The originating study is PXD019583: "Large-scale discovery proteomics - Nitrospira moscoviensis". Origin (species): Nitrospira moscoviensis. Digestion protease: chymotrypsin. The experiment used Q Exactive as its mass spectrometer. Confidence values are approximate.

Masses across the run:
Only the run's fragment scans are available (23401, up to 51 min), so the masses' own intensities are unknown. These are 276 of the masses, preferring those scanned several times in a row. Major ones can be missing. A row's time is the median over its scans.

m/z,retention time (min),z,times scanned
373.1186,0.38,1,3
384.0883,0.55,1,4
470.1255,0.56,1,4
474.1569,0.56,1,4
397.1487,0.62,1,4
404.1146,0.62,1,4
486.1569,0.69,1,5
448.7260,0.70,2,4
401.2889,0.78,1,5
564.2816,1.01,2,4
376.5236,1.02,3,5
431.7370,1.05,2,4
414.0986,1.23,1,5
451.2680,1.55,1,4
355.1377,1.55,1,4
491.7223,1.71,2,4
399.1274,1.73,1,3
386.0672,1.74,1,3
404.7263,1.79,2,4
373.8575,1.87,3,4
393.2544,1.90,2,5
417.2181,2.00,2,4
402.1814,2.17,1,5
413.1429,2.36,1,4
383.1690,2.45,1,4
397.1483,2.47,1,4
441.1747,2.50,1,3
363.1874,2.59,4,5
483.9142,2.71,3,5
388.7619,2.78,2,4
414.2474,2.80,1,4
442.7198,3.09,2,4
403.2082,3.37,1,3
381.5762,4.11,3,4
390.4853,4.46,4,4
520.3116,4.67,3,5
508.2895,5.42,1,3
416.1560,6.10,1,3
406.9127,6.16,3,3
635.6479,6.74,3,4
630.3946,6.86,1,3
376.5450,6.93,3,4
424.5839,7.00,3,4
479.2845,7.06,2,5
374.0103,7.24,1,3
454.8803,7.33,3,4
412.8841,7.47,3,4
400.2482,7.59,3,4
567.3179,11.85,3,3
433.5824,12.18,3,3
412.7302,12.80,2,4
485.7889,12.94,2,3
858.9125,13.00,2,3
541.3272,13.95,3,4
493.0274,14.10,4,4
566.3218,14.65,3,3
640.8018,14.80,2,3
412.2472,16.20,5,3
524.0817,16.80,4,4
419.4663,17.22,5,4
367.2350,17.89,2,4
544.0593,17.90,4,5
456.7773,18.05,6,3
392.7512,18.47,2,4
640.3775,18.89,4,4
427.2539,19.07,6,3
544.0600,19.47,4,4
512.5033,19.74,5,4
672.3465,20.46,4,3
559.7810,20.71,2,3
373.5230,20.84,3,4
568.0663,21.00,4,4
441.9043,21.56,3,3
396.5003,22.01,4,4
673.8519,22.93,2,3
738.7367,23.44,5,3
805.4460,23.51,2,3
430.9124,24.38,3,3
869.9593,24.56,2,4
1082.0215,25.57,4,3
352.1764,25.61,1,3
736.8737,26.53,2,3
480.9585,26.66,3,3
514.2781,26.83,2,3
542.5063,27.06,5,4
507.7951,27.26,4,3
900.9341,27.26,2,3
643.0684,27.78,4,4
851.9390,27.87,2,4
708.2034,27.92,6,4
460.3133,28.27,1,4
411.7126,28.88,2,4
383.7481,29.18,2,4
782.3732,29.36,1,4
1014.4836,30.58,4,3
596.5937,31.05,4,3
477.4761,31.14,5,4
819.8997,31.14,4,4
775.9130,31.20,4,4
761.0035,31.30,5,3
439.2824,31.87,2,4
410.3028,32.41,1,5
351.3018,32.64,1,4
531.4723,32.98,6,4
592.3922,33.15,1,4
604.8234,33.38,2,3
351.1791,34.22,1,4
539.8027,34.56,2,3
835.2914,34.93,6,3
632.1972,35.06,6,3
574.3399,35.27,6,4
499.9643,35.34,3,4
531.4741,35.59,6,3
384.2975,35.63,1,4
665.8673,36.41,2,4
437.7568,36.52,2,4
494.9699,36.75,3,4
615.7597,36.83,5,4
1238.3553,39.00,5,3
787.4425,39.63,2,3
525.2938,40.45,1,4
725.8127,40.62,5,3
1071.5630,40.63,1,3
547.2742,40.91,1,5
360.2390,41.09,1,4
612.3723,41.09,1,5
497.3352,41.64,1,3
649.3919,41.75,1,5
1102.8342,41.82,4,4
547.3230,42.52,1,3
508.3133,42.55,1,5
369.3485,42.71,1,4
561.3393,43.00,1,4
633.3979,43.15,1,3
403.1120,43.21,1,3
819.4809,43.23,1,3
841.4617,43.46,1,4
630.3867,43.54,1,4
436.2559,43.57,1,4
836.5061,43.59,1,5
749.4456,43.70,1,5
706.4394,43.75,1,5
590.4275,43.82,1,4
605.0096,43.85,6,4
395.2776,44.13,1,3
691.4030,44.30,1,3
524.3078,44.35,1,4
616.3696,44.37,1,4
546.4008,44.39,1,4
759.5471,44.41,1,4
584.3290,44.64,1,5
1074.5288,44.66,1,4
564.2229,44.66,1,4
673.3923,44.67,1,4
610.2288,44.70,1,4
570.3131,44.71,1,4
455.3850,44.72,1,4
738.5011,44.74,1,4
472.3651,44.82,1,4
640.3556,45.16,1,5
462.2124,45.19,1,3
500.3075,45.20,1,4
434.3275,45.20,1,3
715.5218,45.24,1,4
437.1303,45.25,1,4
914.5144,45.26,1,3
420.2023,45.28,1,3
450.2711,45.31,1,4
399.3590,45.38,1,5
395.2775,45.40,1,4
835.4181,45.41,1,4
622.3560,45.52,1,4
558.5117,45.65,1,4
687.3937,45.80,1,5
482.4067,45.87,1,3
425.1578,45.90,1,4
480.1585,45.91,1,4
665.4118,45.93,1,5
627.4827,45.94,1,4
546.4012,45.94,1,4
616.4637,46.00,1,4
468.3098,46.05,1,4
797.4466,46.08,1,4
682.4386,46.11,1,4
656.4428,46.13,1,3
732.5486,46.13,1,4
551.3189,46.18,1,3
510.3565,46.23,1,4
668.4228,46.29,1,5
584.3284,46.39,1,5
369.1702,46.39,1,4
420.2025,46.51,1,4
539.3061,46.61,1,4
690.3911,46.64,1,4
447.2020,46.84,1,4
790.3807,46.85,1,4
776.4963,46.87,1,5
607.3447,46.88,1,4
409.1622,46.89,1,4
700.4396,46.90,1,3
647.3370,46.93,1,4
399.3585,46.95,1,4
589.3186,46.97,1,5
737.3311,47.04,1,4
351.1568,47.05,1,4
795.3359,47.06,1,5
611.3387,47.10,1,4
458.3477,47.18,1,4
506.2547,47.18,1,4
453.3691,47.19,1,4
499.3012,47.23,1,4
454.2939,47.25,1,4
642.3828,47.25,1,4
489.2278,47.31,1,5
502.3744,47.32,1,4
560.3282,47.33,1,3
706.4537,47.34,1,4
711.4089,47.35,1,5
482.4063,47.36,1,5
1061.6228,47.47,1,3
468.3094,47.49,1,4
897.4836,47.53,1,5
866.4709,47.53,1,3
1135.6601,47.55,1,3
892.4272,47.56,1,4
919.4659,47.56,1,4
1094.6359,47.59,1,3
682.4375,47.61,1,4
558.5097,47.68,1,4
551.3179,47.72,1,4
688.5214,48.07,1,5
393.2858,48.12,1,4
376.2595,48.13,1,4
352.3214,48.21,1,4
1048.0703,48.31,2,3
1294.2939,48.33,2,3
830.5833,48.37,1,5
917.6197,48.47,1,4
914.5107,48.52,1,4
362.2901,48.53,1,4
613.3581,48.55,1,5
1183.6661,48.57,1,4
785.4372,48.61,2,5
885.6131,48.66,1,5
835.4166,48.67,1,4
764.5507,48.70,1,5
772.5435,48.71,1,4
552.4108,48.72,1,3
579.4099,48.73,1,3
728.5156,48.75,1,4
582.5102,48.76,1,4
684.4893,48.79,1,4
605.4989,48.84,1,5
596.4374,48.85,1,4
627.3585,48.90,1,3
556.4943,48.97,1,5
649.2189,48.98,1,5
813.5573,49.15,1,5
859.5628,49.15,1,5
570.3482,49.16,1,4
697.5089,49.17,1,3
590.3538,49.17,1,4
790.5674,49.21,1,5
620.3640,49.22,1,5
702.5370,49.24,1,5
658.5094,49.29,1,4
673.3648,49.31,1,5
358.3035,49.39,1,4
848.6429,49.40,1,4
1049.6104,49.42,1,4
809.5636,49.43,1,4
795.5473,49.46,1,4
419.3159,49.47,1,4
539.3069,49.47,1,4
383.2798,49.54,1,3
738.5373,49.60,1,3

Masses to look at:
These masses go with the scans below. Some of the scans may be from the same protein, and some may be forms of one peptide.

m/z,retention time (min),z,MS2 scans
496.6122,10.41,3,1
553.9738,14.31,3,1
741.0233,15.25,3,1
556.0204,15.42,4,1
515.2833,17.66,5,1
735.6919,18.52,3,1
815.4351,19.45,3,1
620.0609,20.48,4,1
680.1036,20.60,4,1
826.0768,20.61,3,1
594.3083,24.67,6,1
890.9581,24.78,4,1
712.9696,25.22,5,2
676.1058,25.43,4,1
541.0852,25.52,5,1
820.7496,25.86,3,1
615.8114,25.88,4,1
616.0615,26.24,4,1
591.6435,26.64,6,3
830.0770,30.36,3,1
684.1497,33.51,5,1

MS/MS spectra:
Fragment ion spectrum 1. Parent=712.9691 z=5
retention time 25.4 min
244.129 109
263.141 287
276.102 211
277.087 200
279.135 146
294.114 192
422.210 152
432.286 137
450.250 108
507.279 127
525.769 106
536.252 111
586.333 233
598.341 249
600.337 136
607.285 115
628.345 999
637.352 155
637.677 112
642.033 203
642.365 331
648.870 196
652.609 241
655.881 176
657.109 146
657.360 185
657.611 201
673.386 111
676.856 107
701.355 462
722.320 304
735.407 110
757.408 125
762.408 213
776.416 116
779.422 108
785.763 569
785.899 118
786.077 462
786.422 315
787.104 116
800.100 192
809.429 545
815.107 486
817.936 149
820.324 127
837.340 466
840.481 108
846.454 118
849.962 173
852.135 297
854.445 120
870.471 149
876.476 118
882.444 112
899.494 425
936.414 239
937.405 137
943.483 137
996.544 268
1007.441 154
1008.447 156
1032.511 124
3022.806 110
Peak labels:
785.76: b21+++
809.43: b22+++
837.34: y7
701.36: b6
899.49: b15++
722.32: y6
852.14: b23+++
936.41: y8
586.33: b5
276.10: y2-H2O
277.09: y2-NH3
294.11: y2
1008.45: y9 isotope
1007.44: y9
422.21: y3
943.48: b8
820.32: y7-NH3
607.29: y5
536.25: y4
735.41: b12++
Proposed peptides: {"RVKSDDLERKLETARQESAAAAKAVDDANKQM[Oxidation]": 0.90}

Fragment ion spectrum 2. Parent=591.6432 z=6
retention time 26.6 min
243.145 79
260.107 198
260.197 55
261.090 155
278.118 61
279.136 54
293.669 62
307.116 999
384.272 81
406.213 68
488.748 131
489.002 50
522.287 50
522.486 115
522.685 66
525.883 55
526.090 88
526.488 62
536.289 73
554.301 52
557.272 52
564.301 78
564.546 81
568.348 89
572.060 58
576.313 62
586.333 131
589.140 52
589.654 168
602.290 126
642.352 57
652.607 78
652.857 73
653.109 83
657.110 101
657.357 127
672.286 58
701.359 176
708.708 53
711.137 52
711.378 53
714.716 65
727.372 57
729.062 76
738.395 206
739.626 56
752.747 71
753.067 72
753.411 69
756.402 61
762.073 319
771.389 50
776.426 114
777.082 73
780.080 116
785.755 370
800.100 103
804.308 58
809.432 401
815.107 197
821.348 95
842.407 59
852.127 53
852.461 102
Against scan 1, the neutral mass is about 15.99 Da lighter. The peaks in common include scan 1's b5, b6, b21+++, b22+++ and b23+++. Moved by the same mass: that scan's y2 to 278.12, y3 to 406.21, y7 to 821.35.
Peak labels:
809.43: b22+++
785.76: b21+++
762.07: b20+++
738.40: b19+++
260.11: y2-H2O
701.36: b6
261.09: y2-NH3
586.33: b5
852.46: b23+++ isotope
821.35: y7
384.27: b3
406.21: y3
714.72: b18+++
293.67: b5++
278.12: y2
852.13: b23+++
Proposed peptides: {"RVKSDDLERKLETARQESAAAAKAVDDANKQM": 0.90}

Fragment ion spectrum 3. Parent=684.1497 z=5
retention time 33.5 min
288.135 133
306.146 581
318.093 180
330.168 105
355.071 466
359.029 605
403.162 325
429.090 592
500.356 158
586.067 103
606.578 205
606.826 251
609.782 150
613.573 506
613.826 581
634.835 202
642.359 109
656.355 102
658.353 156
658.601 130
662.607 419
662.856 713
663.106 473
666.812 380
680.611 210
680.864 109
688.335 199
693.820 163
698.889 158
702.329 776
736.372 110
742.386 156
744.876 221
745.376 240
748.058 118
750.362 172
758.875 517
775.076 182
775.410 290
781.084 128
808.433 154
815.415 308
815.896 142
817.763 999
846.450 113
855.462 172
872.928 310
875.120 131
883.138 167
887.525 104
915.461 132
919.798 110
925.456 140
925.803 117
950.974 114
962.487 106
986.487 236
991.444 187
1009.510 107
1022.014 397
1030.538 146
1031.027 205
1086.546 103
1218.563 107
Peak labels:
1022.01: b19++
775.41: y7
986.49: b18++
318.09: b3
915.46: b16++
781.08: b22+++
748.06: b21+++
950.97: b17++
846.45: y8
1086.55: b9
Proposed peptides: {"SDDLERKLETARQESAAAAKAVDDANKQMAAL": 0.90}

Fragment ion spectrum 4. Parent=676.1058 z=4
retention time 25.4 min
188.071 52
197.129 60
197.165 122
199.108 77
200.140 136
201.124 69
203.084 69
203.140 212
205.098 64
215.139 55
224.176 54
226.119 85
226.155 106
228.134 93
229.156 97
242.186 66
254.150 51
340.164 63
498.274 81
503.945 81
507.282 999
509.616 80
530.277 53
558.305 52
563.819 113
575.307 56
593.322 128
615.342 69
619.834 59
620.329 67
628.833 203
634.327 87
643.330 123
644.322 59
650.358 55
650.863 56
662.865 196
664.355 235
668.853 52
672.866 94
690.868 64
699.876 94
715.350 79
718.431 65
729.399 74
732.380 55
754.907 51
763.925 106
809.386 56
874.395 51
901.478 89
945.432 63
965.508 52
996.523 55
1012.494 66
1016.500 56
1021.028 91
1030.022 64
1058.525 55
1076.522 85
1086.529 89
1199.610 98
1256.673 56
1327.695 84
Against scan 3, this peptide measures about 715.32 Da lighter. Moved by the same mass, divided by the ion's charge: that scan's b17++ to 593.32 (b11++ here), b18++ to 628.83 (b12++ here), b19++ to 664.36 (b13++ here), b21+++ to 509.62 (b15+++ here).
Peak labels:
664.36: b13++
203.14: y2
628.83: b12++
593.32: b11++
763.93: b15++
1021.03: b20++
1076.52: y10
1327.70: b13
509.62: b15+++
620.33: b12-NH3++
242.19: b2
1012.49: b20-NH3++
619.83: b12-H2O++
1256.67: b12
224.18: b2-H2O
754.91: b15-H2O++
Proposed peptides: {"KLETARQESAAAAKAVDDANKQMAAL": 0.90}

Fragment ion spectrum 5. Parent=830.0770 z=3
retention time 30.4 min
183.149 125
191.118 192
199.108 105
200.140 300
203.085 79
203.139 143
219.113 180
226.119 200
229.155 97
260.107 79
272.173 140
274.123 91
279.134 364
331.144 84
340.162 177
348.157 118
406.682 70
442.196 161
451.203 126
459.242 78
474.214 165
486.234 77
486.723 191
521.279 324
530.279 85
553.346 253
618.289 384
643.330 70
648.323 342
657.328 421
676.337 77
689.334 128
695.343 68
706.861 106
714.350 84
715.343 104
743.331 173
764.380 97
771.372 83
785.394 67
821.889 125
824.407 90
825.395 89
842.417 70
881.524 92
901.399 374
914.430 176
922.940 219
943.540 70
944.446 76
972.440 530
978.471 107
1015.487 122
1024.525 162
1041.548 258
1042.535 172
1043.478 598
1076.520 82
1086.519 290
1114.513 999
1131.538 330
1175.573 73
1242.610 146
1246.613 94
Compared with scan 4, the neutral mass is about 213.18 Da lighter. The peaks in common include scan 4's y2. Moved by the same mass, divided by the ion's charge: that scan's b11++ to 486.72 (b9++ here), b12 to 1043.48 (b10 here), b13 to 1114.51 (b11 here), b15++ to 657.33 (b13++ here), b20++ to 914.43 (b18++ here).
Peak labels:
1114.51: b11
1043.48: b10
972.44: b9
657.33: b13++
901.40: b8
648.32: b13-H2O++
200.14: AK internal
1086.52: a11
486.72: b9++
914.43: b18++
743.33: b6
442.20: b8-H2O++
1242.61: b12
203.14: y2
451.20: b8++
821.89: b16++
1015.49: a10
978.47: b19++
706.86: b14++
715.34: a6
764.38: b15++
1246.61: y12
274.12: MAA internal
824.41: p-NH3+++
331.14: QMA internal
260.11: QM internal
203.09: MA internal
459.24: KQMA internal
486.23: b4
944.45: y9-NH3
1175.57: y11
406.68: b7-H2O++
Proposed peptides: {"[Formyl]-ETARQESAAAAKAVDDANKQMAAL": 0.80}

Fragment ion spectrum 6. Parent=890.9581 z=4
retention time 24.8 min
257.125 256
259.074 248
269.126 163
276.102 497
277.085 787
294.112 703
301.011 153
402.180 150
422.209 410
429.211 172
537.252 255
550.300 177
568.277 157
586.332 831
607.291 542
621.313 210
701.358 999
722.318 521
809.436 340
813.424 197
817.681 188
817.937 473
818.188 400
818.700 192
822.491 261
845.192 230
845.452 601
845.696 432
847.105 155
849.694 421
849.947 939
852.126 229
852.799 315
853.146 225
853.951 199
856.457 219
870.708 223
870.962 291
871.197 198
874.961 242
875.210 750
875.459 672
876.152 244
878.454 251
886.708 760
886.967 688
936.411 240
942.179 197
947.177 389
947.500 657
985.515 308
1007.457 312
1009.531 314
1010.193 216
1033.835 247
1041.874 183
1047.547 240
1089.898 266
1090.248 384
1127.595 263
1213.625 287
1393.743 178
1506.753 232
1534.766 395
The same neutral mass as scan 1, at another charge. Recurring here: scan 1's b22+++, b23+++, y2, y3, y5, y6, y8 and y9.
Peak labels:
701.36: b6
586.33: b5
277.09: y2-NH3
886.71: p-NH3++++
875.21: p-CH4SO++++ isotope
294.11: y2
886.97: p-NH3++++ isotope
875.46: p-CH4SO++++ 2nd isotope
607.29: y5
722.32: y6
276.10: y2-H2O
422.21: y3
947.18: b26+++
809.44: b22+++
1007.46: y9
985.52: b27+++
1213.63: b22++
1089.90: b30+++
874.96: p-CH4SO++++
936.41: y8
852.13: b23+++
550.30: b9++
429.21: DANK internal
568.28: y10++
Proposed peptides: {"RVKSDDLERKLETARQESAAAAKAVDDANKQM[Oxidation]": 0.90}

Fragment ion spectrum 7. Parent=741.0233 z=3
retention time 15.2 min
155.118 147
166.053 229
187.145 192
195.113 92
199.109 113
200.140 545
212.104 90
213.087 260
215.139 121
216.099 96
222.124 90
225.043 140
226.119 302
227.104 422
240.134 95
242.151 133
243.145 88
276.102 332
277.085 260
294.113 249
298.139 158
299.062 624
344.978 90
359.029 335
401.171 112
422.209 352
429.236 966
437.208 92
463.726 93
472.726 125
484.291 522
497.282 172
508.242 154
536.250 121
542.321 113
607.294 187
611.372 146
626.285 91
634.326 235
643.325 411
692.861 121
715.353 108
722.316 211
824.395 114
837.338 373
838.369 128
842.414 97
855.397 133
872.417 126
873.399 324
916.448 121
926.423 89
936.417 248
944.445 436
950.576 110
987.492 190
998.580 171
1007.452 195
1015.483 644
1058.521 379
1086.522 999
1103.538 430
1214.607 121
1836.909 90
Relative to scan 6, this peptide measures about 1339.76 Da lighter. The peaks in common include scan 6's y2, y3, y5, y6, y8 and y9.
Peak labels:
1086.52: b11
1015.48: b10
200.14: AK internal
944.45: b9
643.33: b13++
1058.52: a11
837.34: y7
422.21: y3
276.10: y2-H2O
873.40: b8
277.09: y2-NH3
213.09: b2-H2O
294.11: y2
936.42: y8
634.33: b13-H2O++
166.05: y1
722.32: y6
1007.45: y9
987.49: a10
607.29: y5
508.24: b10++
855.40: b8-H2O
872.42: y8-CH4SO
472.73: b9++
536.25: y4
916.45: a9
1214.61: b12
692.86: b14++
463.73: b9-H2O++
437.21: b8++
926.42: b9-H2O
243.15: NK internal
Proposed peptides: {"ETARQESAAAAKAVDDANKQM[Oxidation]": 0.99}

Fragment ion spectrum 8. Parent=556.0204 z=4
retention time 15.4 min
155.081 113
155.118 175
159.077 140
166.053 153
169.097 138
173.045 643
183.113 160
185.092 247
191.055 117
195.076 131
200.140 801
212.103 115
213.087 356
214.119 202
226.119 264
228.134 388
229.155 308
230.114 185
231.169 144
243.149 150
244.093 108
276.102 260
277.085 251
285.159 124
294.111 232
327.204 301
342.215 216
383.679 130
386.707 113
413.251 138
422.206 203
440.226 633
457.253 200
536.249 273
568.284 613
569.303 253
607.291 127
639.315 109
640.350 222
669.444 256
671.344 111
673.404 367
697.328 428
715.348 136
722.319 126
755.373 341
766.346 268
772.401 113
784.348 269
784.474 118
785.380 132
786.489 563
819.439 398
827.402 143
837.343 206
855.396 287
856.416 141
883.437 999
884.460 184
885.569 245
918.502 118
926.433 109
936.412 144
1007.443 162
The same neutral mass as scan 7, in a different charge state and at about the same time. The peaks in common include scan 7's y2, y3, y4, y5, y6, y7, y8 and y9.
Peak labels:
440.23: b4-H2O
568.28: y10++
697.33: b6-H2O
213.09: b2-H2O
855.40: b8-H2O
536.25: y4
784.35: b7-H2O
276.10: y2-H2O
277.09: y2-NH3
294.11: y2
342.22: AAAK internal
837.34: y7
422.21: y3
214.12: AAA internal
457.25: TARQ internal
230.11: y2-CH4SO
1007.44: y9
166.05: y1
936.41: y8
715.35: b6
607.29: y5
722.32: y6
285.16: AAAA internal
639.32: y12++
926.43: b9-H2O
Proposed peptides: {"ETARQESAAAAKAVDDANKQM[Oxidation]": 0.99}

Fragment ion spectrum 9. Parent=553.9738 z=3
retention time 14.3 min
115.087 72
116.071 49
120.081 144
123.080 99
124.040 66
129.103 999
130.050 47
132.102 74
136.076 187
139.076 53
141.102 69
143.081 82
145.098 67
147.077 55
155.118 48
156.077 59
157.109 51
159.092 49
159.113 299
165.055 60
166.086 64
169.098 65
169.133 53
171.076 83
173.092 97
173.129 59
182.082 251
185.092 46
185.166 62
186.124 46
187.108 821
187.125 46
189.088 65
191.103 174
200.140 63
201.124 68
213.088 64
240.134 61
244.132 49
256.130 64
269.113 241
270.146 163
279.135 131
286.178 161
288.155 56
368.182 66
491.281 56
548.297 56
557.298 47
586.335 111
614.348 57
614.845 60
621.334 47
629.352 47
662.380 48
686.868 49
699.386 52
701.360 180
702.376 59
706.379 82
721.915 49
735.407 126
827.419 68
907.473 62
Against scan 1, the neutral mass is about 1900.91 Da lighter. Shared peaks include scan 1's b5, b6 and b12++.
Peak labels:
701.36: b6
191.10: y2
120.08: b2-NH3++
735.41: b12++
586.34: b5
173.09: y2-H2O
614.85: b10++ isotope
614.35: b10++
548.30: p-NH3+++
662.38: b11-NH3++
Proposed peptides: {"RVKSDDLERKLETA": 0.90}

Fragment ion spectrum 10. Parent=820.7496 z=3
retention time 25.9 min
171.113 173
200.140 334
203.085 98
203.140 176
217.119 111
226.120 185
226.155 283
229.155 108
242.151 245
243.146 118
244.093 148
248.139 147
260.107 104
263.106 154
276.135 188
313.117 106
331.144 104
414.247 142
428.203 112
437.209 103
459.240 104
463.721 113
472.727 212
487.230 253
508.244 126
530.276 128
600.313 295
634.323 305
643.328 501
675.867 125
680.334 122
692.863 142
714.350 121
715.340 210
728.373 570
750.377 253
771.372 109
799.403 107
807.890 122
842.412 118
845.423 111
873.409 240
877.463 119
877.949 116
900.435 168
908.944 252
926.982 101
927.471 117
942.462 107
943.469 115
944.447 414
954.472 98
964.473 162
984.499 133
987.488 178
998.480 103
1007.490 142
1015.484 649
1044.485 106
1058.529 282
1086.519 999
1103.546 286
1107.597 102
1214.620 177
Compared with scan 4, this peptide measures about 241.17 Da lighter. The peaks in common include that scan's y2. Moved by the same mass, divided by the ion's charge: scan 4's b11++ to 472.73 (b9++ here), b12 to 1015.48 (b10 here), b12++ to 508.24 (b10++ here), b13 to 1086.52 (b11 here), b15++ to 643.33 (b13++ here).
Peak labels:
1086.52: b11
1015.48: b10
643.33: b13++
944.45: b9
200.14: AK internal
634.32: b13-H2O++
1058.53: a11
750.38: b15++
873.41: b8
472.73: b9++
715.34: b6
987.49: a10
1214.62: b12
203.14: y2
171.11: AV internal
900.44: b18++
964.47: b19++
692.86: b14++
508.24: b10++
807.89: b16++
243.15: NK internal
943.47: y9-H2O
463.72: b9-H2O++
428.20: b8-H2O++
459.24: KQMA internal
331.14: QMA internal
260.11: QM internal
437.21: b8++
203.09: MA internal
Proposed peptides: {"ETARQESAAAAKAVDDANKQMAAL": 0.99}

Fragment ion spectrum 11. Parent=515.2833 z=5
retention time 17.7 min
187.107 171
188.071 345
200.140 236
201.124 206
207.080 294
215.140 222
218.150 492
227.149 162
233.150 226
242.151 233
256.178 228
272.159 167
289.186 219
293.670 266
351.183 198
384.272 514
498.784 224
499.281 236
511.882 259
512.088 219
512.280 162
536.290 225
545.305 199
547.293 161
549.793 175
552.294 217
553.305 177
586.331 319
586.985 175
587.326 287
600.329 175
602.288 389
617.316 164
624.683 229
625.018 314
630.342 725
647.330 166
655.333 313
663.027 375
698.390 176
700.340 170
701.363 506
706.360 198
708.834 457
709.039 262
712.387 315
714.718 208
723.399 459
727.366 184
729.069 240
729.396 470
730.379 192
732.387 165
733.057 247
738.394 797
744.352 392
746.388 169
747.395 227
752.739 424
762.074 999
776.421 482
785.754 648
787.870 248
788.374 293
Relative to scan 2, the neutral mass is about 972.44 Da lighter. The peaks in common include scan 2's b3, b5, b5++, b6, b18+++, b19+++, b20+++ and b21+++.
Peak labels:
762.07: b20+++
738.39: b19+++
785.75: b21+++
384.27: b3
701.36: b6
218.15: y2
663.03: y18+++
586.33: b5
625.02: y17+++ isotope
293.67: b5++
511.88: p-NH3^5
200.14: y2-H2O
624.68: y17+++
256.18: b2
289.19: y3
552.29: y11++
714.72: b18+++
201.12: y2-NH3
351.18: b6++
730.38: y20+++
586.99: y16+++
272.16: y3-NH3
647.33: y7
227.15: b4-H2O++
Proposed peptides: {"RVKSDDLERKLETARQESAAAAK": 0.99}

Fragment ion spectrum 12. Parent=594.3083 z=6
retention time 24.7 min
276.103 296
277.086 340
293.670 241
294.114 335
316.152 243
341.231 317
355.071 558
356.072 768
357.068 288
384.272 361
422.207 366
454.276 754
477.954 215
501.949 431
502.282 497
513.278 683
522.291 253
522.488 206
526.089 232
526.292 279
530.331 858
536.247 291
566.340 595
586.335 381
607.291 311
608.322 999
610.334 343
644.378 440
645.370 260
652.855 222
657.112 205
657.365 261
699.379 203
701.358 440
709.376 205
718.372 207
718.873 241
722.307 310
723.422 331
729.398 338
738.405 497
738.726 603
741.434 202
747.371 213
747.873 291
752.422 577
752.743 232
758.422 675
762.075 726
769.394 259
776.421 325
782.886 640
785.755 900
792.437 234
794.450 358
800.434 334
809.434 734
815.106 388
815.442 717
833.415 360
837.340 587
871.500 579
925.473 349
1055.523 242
The same neutral mass as scan 6, in a different charge state and at about the same time. Recurring here: that scan's b5, b6, b22+++, y2, y3, y5 and y6.
Peak labels:
785.76: b21+++
454.28: b4-NH3
809.43: b22+++
762.08: b20+++
837.34: y7
738.41: b19+++
701.36: b6
586.34: b5
422.21: y3
384.27: b3
925.47: b8-H2O
277.09: y2-NH3
294.11: y2
607.29: y5
722.31: y6
276.10: y2-H2O
536.25: y4
293.67: b5++
Proposed peptides: {"RVKSDDLERKLETARQESAAAAKAVDDANKQM[Oxidation]": 0.90}

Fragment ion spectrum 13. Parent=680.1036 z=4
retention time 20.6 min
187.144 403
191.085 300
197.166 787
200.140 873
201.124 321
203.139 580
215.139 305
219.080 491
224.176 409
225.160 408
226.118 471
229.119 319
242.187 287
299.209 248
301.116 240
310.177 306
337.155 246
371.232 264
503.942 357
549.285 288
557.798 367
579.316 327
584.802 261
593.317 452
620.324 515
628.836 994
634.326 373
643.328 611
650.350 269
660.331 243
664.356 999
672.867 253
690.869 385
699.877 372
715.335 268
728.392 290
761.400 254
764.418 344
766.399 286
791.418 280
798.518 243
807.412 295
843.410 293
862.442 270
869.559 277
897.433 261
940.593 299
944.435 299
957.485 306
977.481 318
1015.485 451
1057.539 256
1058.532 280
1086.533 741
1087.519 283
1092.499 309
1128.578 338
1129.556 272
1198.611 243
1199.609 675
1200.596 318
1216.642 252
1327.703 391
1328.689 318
Relative to scan 4, this peptide measures about 15.99 Da heavier. Recurring here: that scan's b2, b11++, b12++, b13, b13++ and y2. Moved by the same mass: scan 4's y10 to 1092.50.
Peak labels:
664.36: b13++
628.84: b12++
203.14: y2
620.32: b12-NH3++
593.32: b11++
224.18: b2-H2O
225.16: b2-NH3
1327.70: b13
557.80: b10++
977.48: y9
1092.50: y10
728.39: b14++
549.29: b10-NH3++
242.19: b2
766.40: b22+++
791.42: y7
862.44: y8
371.23: b3
584.80: b11-NH3++
299.21: KAV internal
1198.61: y12-CH4SO
660.33: y6-NH3
301.12: DAN internal
Proposed peptides: {"KLETARQESAAAAKAVDDANKQM[Oxidation]AAL": 0.99}

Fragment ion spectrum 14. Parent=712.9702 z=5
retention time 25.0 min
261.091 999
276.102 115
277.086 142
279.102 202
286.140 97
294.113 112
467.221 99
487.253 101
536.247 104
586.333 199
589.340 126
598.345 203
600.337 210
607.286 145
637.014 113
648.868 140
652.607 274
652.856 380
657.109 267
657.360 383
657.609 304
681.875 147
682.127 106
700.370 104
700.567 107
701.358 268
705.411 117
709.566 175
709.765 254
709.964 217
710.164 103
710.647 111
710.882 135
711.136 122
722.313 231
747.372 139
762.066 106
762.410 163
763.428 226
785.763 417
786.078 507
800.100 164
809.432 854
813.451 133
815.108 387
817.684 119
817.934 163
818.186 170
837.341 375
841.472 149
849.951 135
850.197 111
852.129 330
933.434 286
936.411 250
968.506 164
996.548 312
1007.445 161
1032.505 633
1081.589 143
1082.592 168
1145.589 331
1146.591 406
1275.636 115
The same precursor as scan 1 and at about the same time. The peaks in common include that scan's b23+++, y2, y4, y5, y6, y7, y8 and y9.
Peak labels:
809.43: b22+++
785.76: b21+++
837.34: y7
852.13: b23+++
701.36: b6
709.77: p-NH3^5 isotope
936.41: y8
722.31: y6
709.96: p-NH3^5 2nd isotope
586.33: b5
709.57: p-NH3^5
1082.59: b9-H2O isotope
1007.45: y9
607.29: y5
1081.59: b9-H2O
277.09: y2-NH3
276.10: y2-H2O
294.11: y2
762.07: b20+++
536.25: y4
710.16: p-NH3^5 3rd isotope
286.14: AVD internal
Proposed peptides: {"RVKSDDLERKLETARQESAAAAKAVDDANKQM[Oxidation]": 0.90}

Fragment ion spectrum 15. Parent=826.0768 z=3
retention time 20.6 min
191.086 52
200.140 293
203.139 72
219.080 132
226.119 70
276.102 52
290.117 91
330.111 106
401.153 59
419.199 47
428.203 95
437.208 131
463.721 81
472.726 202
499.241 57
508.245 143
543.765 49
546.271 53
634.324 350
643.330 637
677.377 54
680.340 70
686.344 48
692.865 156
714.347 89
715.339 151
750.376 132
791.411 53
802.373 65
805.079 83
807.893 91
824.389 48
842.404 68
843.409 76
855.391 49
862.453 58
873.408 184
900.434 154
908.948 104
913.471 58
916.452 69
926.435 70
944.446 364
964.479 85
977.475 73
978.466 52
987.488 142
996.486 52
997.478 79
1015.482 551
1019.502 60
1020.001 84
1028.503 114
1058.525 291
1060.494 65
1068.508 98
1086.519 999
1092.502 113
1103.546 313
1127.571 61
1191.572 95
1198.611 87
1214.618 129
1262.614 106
Relative to scan 10, this peptide measures about 15.98 Da heavier. Shared peaks include scan 10's b12, b13++, b14++, b15++, b16++, b18++, b19++ and y2.
Peak labels:
1086.52: b11
643.33: b13++
1015.48: b10
944.45: b9
634.32: b13-H2O++
200.14: AK internal
1058.53: a11
472.73: b9++
873.41: b8
692.87: b14++
900.43: b18++
715.34: b6
508.25: b10++
987.49: a10
750.38: b15++
219.08: M[Oxidation]A internal
437.21: b8++
1214.62: b12
1028.50: b20++
1092.50: y10
1262.61: y12
1068.51: b11-H2O
428.20: b8-H2O++
1191.57: y11
807.89: b16++
290.12: M[Oxidation]AA internal
1198.61: y12-CH4SO
964.48: b19++
1020.00: b20-NH3++
463.72: b9-H2O++
997.48: b10-H2O
843.41: b17++
977.48: y9
203.14: y2
926.44: b9-H2O
916.45: a9
802.37: b7
1127.57: y11-CH4SO
1019.50: b20-H2O++
913.47: y9-CH4SO
862.45: y8
499.24: b10-H2O++
791.41: y7
276.10: QM[Oxidation] internal
191.09: M[Oxidation]A-CO internal
855.39: b8-H2O
543.77: b11++
Proposed peptides: {"ETARQESAAAAKAVDDANKQM[Oxidation]AAL": 0.99}

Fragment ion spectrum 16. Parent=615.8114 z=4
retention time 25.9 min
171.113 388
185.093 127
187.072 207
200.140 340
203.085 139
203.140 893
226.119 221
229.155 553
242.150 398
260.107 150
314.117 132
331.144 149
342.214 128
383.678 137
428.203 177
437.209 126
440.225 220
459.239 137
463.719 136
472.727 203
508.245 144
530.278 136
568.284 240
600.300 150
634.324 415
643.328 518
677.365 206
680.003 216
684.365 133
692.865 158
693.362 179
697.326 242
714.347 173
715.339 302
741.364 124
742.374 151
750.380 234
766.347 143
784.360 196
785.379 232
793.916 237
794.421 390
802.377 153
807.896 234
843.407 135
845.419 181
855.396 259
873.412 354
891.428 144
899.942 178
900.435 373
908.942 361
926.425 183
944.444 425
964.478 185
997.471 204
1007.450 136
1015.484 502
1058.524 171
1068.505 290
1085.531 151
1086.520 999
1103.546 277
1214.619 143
Same neutral mass as scan 10, in a different charge state and at about the same time. Shared peaks include scan 10's b12, b13++, b14++, b15++, b16++, b18++, b19++ and y2.
Peak labels:
1086.52: b11
203.14: y2
643.33: b13++
1015.48: b10
944.44: b9
634.32: b13-H2O++
794.42: y16++
171.11: AV internal
900.44: b18++
873.41: b8
200.14: AK internal
715.34: b6
1068.51: b11-H2O
855.40: b8-H2O
697.33: b6-H2O
568.28: b5-H2O
750.38: b15++
807.90: b16++
440.23: b4-H2O
187.07: DA internal
997.47: b10-H2O
472.73: b9++
784.36: b7-H2O
964.48: b19++
926.43: b9-H2O
845.42: a8
693.36: b14++ isotope
428.20: b8-H2O++
1058.52: a11
692.87: b14++
802.38: b7
1085.53: b21-NH3++
260.11: QM internal
331.14: QMA internal
891.43: b18-H2O++
508.25: b10++
1214.62: b12
203.09: MA internal
459.24: KQMA internal
463.72: b9-H2O++
843.41: b17++
342.21: AAAK internal
437.21: b8++
741.36: b15-H2O++
Proposed peptides: {"ETARQESAAAAKAVDDANKQMAAL": 0.99}

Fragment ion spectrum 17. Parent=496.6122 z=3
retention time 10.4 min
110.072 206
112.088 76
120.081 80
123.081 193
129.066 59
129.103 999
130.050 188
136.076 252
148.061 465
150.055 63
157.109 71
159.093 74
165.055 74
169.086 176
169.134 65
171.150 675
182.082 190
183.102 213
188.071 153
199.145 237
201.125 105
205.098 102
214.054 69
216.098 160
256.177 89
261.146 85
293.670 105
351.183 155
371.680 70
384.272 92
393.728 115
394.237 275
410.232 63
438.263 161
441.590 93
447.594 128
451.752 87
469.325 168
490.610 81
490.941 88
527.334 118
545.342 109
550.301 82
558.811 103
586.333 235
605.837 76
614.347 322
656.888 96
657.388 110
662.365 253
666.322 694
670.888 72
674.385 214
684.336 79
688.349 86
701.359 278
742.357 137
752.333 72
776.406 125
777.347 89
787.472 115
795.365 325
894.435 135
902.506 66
Compared with scan 9, the neutral mass is about 172.08 Da lighter. Shared peaks include that scan's b5, b6 and b10++.
Peak labels:
148.06: y1
614.35: b10++
701.36: b6
394.24: y6++
586.33: b5
674.39: y5
130.05: y1-H2O
351.18: b6++
527.33: y4-H2O
787.47: y6
545.34: y4
293.67: b5++
384.27: b3
256.18: b2
490.94: p-NH3+++
451.75: y7++
261.15: y2
550.30: b9++
490.61: p-H2O+++
120.08: b2-NH3++
684.34: b6-NH3
605.84: b10-NH3++
112.09: R-NH3 immonium
670.89: b11++
Proposed peptides: {"RVKSDDLERKLE": 0.99}

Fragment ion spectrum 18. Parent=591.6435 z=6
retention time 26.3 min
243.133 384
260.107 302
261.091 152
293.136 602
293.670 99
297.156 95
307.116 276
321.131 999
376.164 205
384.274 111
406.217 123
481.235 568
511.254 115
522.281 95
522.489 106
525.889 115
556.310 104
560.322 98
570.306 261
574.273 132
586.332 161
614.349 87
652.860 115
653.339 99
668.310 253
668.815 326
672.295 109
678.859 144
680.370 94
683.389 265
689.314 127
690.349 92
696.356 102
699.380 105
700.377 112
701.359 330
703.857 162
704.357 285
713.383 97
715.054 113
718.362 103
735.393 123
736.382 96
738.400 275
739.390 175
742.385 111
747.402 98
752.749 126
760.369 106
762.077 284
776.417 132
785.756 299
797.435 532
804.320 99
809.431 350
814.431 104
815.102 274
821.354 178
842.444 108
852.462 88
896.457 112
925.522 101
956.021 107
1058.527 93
The same precursor as scan 2 and at about the same time. The peaks in common include that scan's b5++, b6, b19+++, b20+++, b21+++, b22+++, y3 and y7.
Peak labels:
797.44: b7-NH3
809.43: b22+++
701.36: b6
260.11: y2-H2O
785.76: b21+++
762.08: b20+++
738.40: b19+++
821.35: y7
586.33: b5
261.09: y2-NH3
574.27: y5-NH3
406.22: y3
384.27: b3
814.43: b7
293.67: b5++
804.32: y7-NH3
614.35: b10++
Proposed peptides: {"RVKSDDLERKLETARQESAAAAKAVDDANKQM": 0.90}

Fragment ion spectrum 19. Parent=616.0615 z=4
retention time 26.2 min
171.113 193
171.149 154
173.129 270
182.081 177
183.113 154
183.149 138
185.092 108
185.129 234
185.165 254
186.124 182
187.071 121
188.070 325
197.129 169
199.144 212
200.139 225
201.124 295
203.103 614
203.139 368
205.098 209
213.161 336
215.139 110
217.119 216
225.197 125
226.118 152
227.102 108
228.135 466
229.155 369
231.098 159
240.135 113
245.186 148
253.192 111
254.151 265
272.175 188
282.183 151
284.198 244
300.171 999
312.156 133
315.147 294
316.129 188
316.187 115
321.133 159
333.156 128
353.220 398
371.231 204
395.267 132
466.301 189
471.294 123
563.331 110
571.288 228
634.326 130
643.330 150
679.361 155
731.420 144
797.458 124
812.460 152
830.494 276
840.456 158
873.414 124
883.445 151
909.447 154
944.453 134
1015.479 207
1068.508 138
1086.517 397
Peak labels:
203.10: a2
1086.52: b11
203.14: y2
185.13: y2-H2O
1015.48: b10
231.10: b2
643.33: b13++
1068.51: b11-H2O
944.45: b9
634.33: b13-H2O++
873.41: b8
Proposed peptides: {"ETARQESAAAAKAVDDANKQMAAL via the M+1 peak": 0.90}

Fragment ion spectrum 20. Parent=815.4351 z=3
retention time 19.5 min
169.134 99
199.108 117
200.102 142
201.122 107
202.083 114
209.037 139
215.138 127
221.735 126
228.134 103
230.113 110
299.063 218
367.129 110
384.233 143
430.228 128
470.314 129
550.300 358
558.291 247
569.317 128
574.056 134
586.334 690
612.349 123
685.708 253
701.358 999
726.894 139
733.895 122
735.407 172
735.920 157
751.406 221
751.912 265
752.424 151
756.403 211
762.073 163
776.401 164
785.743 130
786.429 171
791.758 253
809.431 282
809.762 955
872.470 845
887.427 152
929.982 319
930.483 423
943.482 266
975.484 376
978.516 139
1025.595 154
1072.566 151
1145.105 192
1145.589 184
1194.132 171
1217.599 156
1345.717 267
Compared with scan 9, this peptide measures about 784.38 Da heavier. The peaks in common include that scan's b5, b6 and b12++. Shifted by that mass: that scan's y2 to 975.48 (y10 here).
Peak labels:
701.36: b6
809.76: p-NH3+++
872.47: y16++
586.33: b5
930.48: y17++ isotope
975.48: y10
550.30: b9++
929.98: y17++
809.43: p-H2O+++
1345.72: y13
943.48: b8
751.91: y14++ isotope
751.41: y14++
735.41: b12++
1217.60: y12
726.89: b12-NH3++
430.23: VKSD internal
230.11: SAA internal
Proposed peptides: {"RVKSDDLERKLETARQESAAAA": 0.90}

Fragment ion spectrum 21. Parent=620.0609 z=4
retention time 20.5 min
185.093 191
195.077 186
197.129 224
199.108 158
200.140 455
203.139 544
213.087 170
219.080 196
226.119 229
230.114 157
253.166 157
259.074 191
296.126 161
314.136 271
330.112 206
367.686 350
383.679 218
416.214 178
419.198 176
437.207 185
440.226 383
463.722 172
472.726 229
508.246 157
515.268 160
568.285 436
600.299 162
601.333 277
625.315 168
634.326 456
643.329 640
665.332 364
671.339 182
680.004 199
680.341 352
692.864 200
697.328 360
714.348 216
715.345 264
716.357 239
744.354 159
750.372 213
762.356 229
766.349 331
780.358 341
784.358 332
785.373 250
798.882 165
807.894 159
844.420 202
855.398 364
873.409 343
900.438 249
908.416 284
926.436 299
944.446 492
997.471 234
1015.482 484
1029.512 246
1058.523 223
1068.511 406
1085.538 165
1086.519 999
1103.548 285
Peak labels:
1086.52: b11
643.33: b13++
203.14: y2
944.45: b9
1015.48: b10
634.33: b13-H2O++
200.14: AK internal
568.29: b5-H2O
1068.51: b11-H2O
440.23: b4-H2O
855.40: b8-H2O
697.33: b6-H2O
873.41: b8
784.36: b7-H2O
926.44: b9-H2O
715.35: b6
900.44: b18++
997.47: b10-H2O
472.73: b9++
1058.52: a11
750.37: b15++
692.86: b14++
219.08: M[Oxidation]A internal
437.21: b8++
463.72: b9-H2O++
213.09: b2-H2O
798.88: b16-H2O++
807.89: b16++
230.11: SAA internal
508.25: b10++
Proposed peptides: {"ETARQESAAAAKAVDDANKQM[Oxidation]AAL via the M+1 peak": 0.90}

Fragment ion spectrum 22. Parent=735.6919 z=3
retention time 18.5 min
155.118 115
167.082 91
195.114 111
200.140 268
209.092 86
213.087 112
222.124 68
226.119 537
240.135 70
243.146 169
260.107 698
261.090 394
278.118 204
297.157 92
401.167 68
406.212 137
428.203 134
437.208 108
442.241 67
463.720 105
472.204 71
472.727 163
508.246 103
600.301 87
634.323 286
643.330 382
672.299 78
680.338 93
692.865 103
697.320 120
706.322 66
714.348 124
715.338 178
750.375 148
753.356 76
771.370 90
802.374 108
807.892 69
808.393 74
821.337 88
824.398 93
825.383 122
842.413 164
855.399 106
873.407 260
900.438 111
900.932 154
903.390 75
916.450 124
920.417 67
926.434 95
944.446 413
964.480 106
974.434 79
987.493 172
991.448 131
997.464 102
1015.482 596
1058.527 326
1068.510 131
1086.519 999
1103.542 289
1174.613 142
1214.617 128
Against scan 7, this peptide measures about 15.99 Da lighter. Recurring here: that scan's b9, b9++, b10, b10++, b11, b12, b13++ and b14++. Shifted by that mass: scan 7's y2 to 278.12, y3 to 406.21, y6 to 706.32, y8 to 920.42, y9 to 991.45.
Peak labels:
1086.52: b11
260.11: y2-H2O
1015.48: b10
944.45: b9
261.09: y2-NH3
643.33: b13++
1058.53: a11
634.32: b13-H2O++
200.14: AK internal
873.41: b8
278.12: y2
715.34: b6
987.49: a10
243.15: NK internal
472.73: b9++
900.93: b18++ isotope
750.38: b15++
406.21: y3
428.20: b8-H2O++
1068.51: b11-H2O
991.45: y9
1214.62: b12
916.45: a9
213.09: b2-H2O
900.44: b18++
437.21: b8++
802.37: b7
964.48: b19++
855.40: b8-H2O
463.72: b9-H2O++
692.87: b14++
508.25: b10++
997.46: b10-H2O
926.43: b9-H2O
974.43: y9-NH3
903.39: y8-NH3
808.39: b16++ isotope
807.89: b16++
401.17: AVDD internal
442.24: ANKQ internal
920.42: y8
706.32: y6
Proposed peptides: {"ETARQESAAAAKAVDDANKQM": 0.99}

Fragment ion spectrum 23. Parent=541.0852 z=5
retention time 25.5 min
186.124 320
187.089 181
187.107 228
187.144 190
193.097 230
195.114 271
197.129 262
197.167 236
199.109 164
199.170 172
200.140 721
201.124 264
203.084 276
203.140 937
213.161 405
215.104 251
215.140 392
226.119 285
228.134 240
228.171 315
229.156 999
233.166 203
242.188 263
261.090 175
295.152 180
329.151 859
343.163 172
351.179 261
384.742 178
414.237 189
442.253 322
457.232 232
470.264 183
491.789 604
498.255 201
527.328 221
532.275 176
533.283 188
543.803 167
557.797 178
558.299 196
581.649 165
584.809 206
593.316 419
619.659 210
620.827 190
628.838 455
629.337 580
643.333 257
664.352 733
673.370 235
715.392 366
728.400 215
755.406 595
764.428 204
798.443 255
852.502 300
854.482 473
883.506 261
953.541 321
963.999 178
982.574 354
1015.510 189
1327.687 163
Same neutral mass as scan 4, at another charge and at about the same time. Recurring here: scan 4's b2, b11++, b12++, b13, b13++ and y2.
Peak labels:
203.14: y2
664.35: b13++
755.41: b15-NH3++
629.34: b12++ isotope
628.84: b12++
593.32: b11++
242.19: b2
728.40: b14++
584.81: b11-NH3++
558.30: b10++ isotope
414.24: b7++
533.28: y5
964.00: b19++
557.80: b10++
1327.69: b13
Proposed peptides: {"KLETARQESAAAAKAVDDANKQMAAL": 0.90}

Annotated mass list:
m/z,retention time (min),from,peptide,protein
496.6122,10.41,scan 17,RVKSDDLERKLE,OmpA-like domain-containing protein (A0A0K2GD97)
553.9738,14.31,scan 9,RVKSDDLERKLETA,OmpA-like domain-containing protein (A0A0K2GD97)
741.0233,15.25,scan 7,ETARQESAAAAKAVDDANKQM[Oxidation],OmpA-like domain-containing protein (A0A0K2GD97)
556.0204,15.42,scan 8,ETARQESAAAAKAVDDANKQM[Oxidation],OmpA-like domain-containing protein (A0A0K2GD97)
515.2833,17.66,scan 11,RVKSDDLERKLETARQESAAAAK,OmpA-like domain-containing protein (A0A0K2GD97)
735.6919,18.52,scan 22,ETARQESAAAAKAVDDANKQM,OmpA-like domain-containing protein (A0A0K2GD97)
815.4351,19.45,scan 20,RVKSDDLERKLETARQESAAAA,OmpA-like domain-containing protein (A0A0K2GD97)
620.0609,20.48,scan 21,ETARQESAAAAKAVDDANKQM[Oxidation]AAL via the M+1 peak,OmpA-like domain-containing protein (A0A0K2GD97)
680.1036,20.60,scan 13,KLETARQESAAAAKAVDDANKQM[Oxidation]AAL,OmpA-like domain-containing protein (A0A0K2GD97)
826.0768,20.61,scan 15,ETARQESAAAAKAVDDANKQM[Oxidation]AAL,OmpA-like domain-containing protein (A0A0K2GD97)
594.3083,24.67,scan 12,RVKSDDLERKLETARQESAAAAKAVDDANKQM[Oxidation],OmpA-like domain-containing protein (A0A0K2GD97)
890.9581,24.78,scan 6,RVKSDDLERKLETARQESAAAAKAVDDANKQM[Oxidation],OmpA-like domain-containing protein (A0A0K2GD97)
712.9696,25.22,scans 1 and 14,RVKSDDLERKLETARQESAAAAKAVDDANKQM[Oxidation],OmpA-like domain-containing protein (A0A0K2GD97)
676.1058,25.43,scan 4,KLETARQESAAAAKAVDDANKQMAAL,OmpA-like domain-containing protein (A0A0K2GD97)
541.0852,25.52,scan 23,KLETARQESAAAAKAVDDANKQMAAL,OmpA-like domain-containing protein (A0A0K2GD97)
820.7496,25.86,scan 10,ETARQESAAAAKAVDDANKQMAAL,OmpA-like domain-containing protein (A0A0K2GD97)
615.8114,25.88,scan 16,ETARQESAAAAKAVDDANKQMAAL,OmpA-like domain-containing protein (A0A0K2GD97)
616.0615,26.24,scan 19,ETARQESAAAAKAVDDANKQMAAL via the M+1 peak,OmpA-like domain-containing protein (A0A0K2GD97)
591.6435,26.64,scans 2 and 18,RVKSDDLERKLETARQESAAAAKAVDDANKQM,OmpA-like domain-containing protein (A0A0K2GD97)
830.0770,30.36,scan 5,[Formyl]-ETARQESAAAAKAVDDANKQMAAL (uncertain),"OmpA-like domain-containing protein (A0A0K2GD97), if the peptide is right"
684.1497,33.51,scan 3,SDDLERKLETARQESAAAAKAVDDANKQMAAL,OmpA-like domain-containing protein (A0A0K2GD97)

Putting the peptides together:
- Scans 1, 2, 3, 4, 6, 7, 8, 9, 10, 11, 12, 13, 14, 15, 16, 17, 18, 19, 20, 21, 22 and 23: 9 peptides of OmpA-like domain-containing protein (NITMOv2_2507, A0A0K2GD97). These scans cover residues 128-162 of its 513 residues. Scan 5 may belong here too.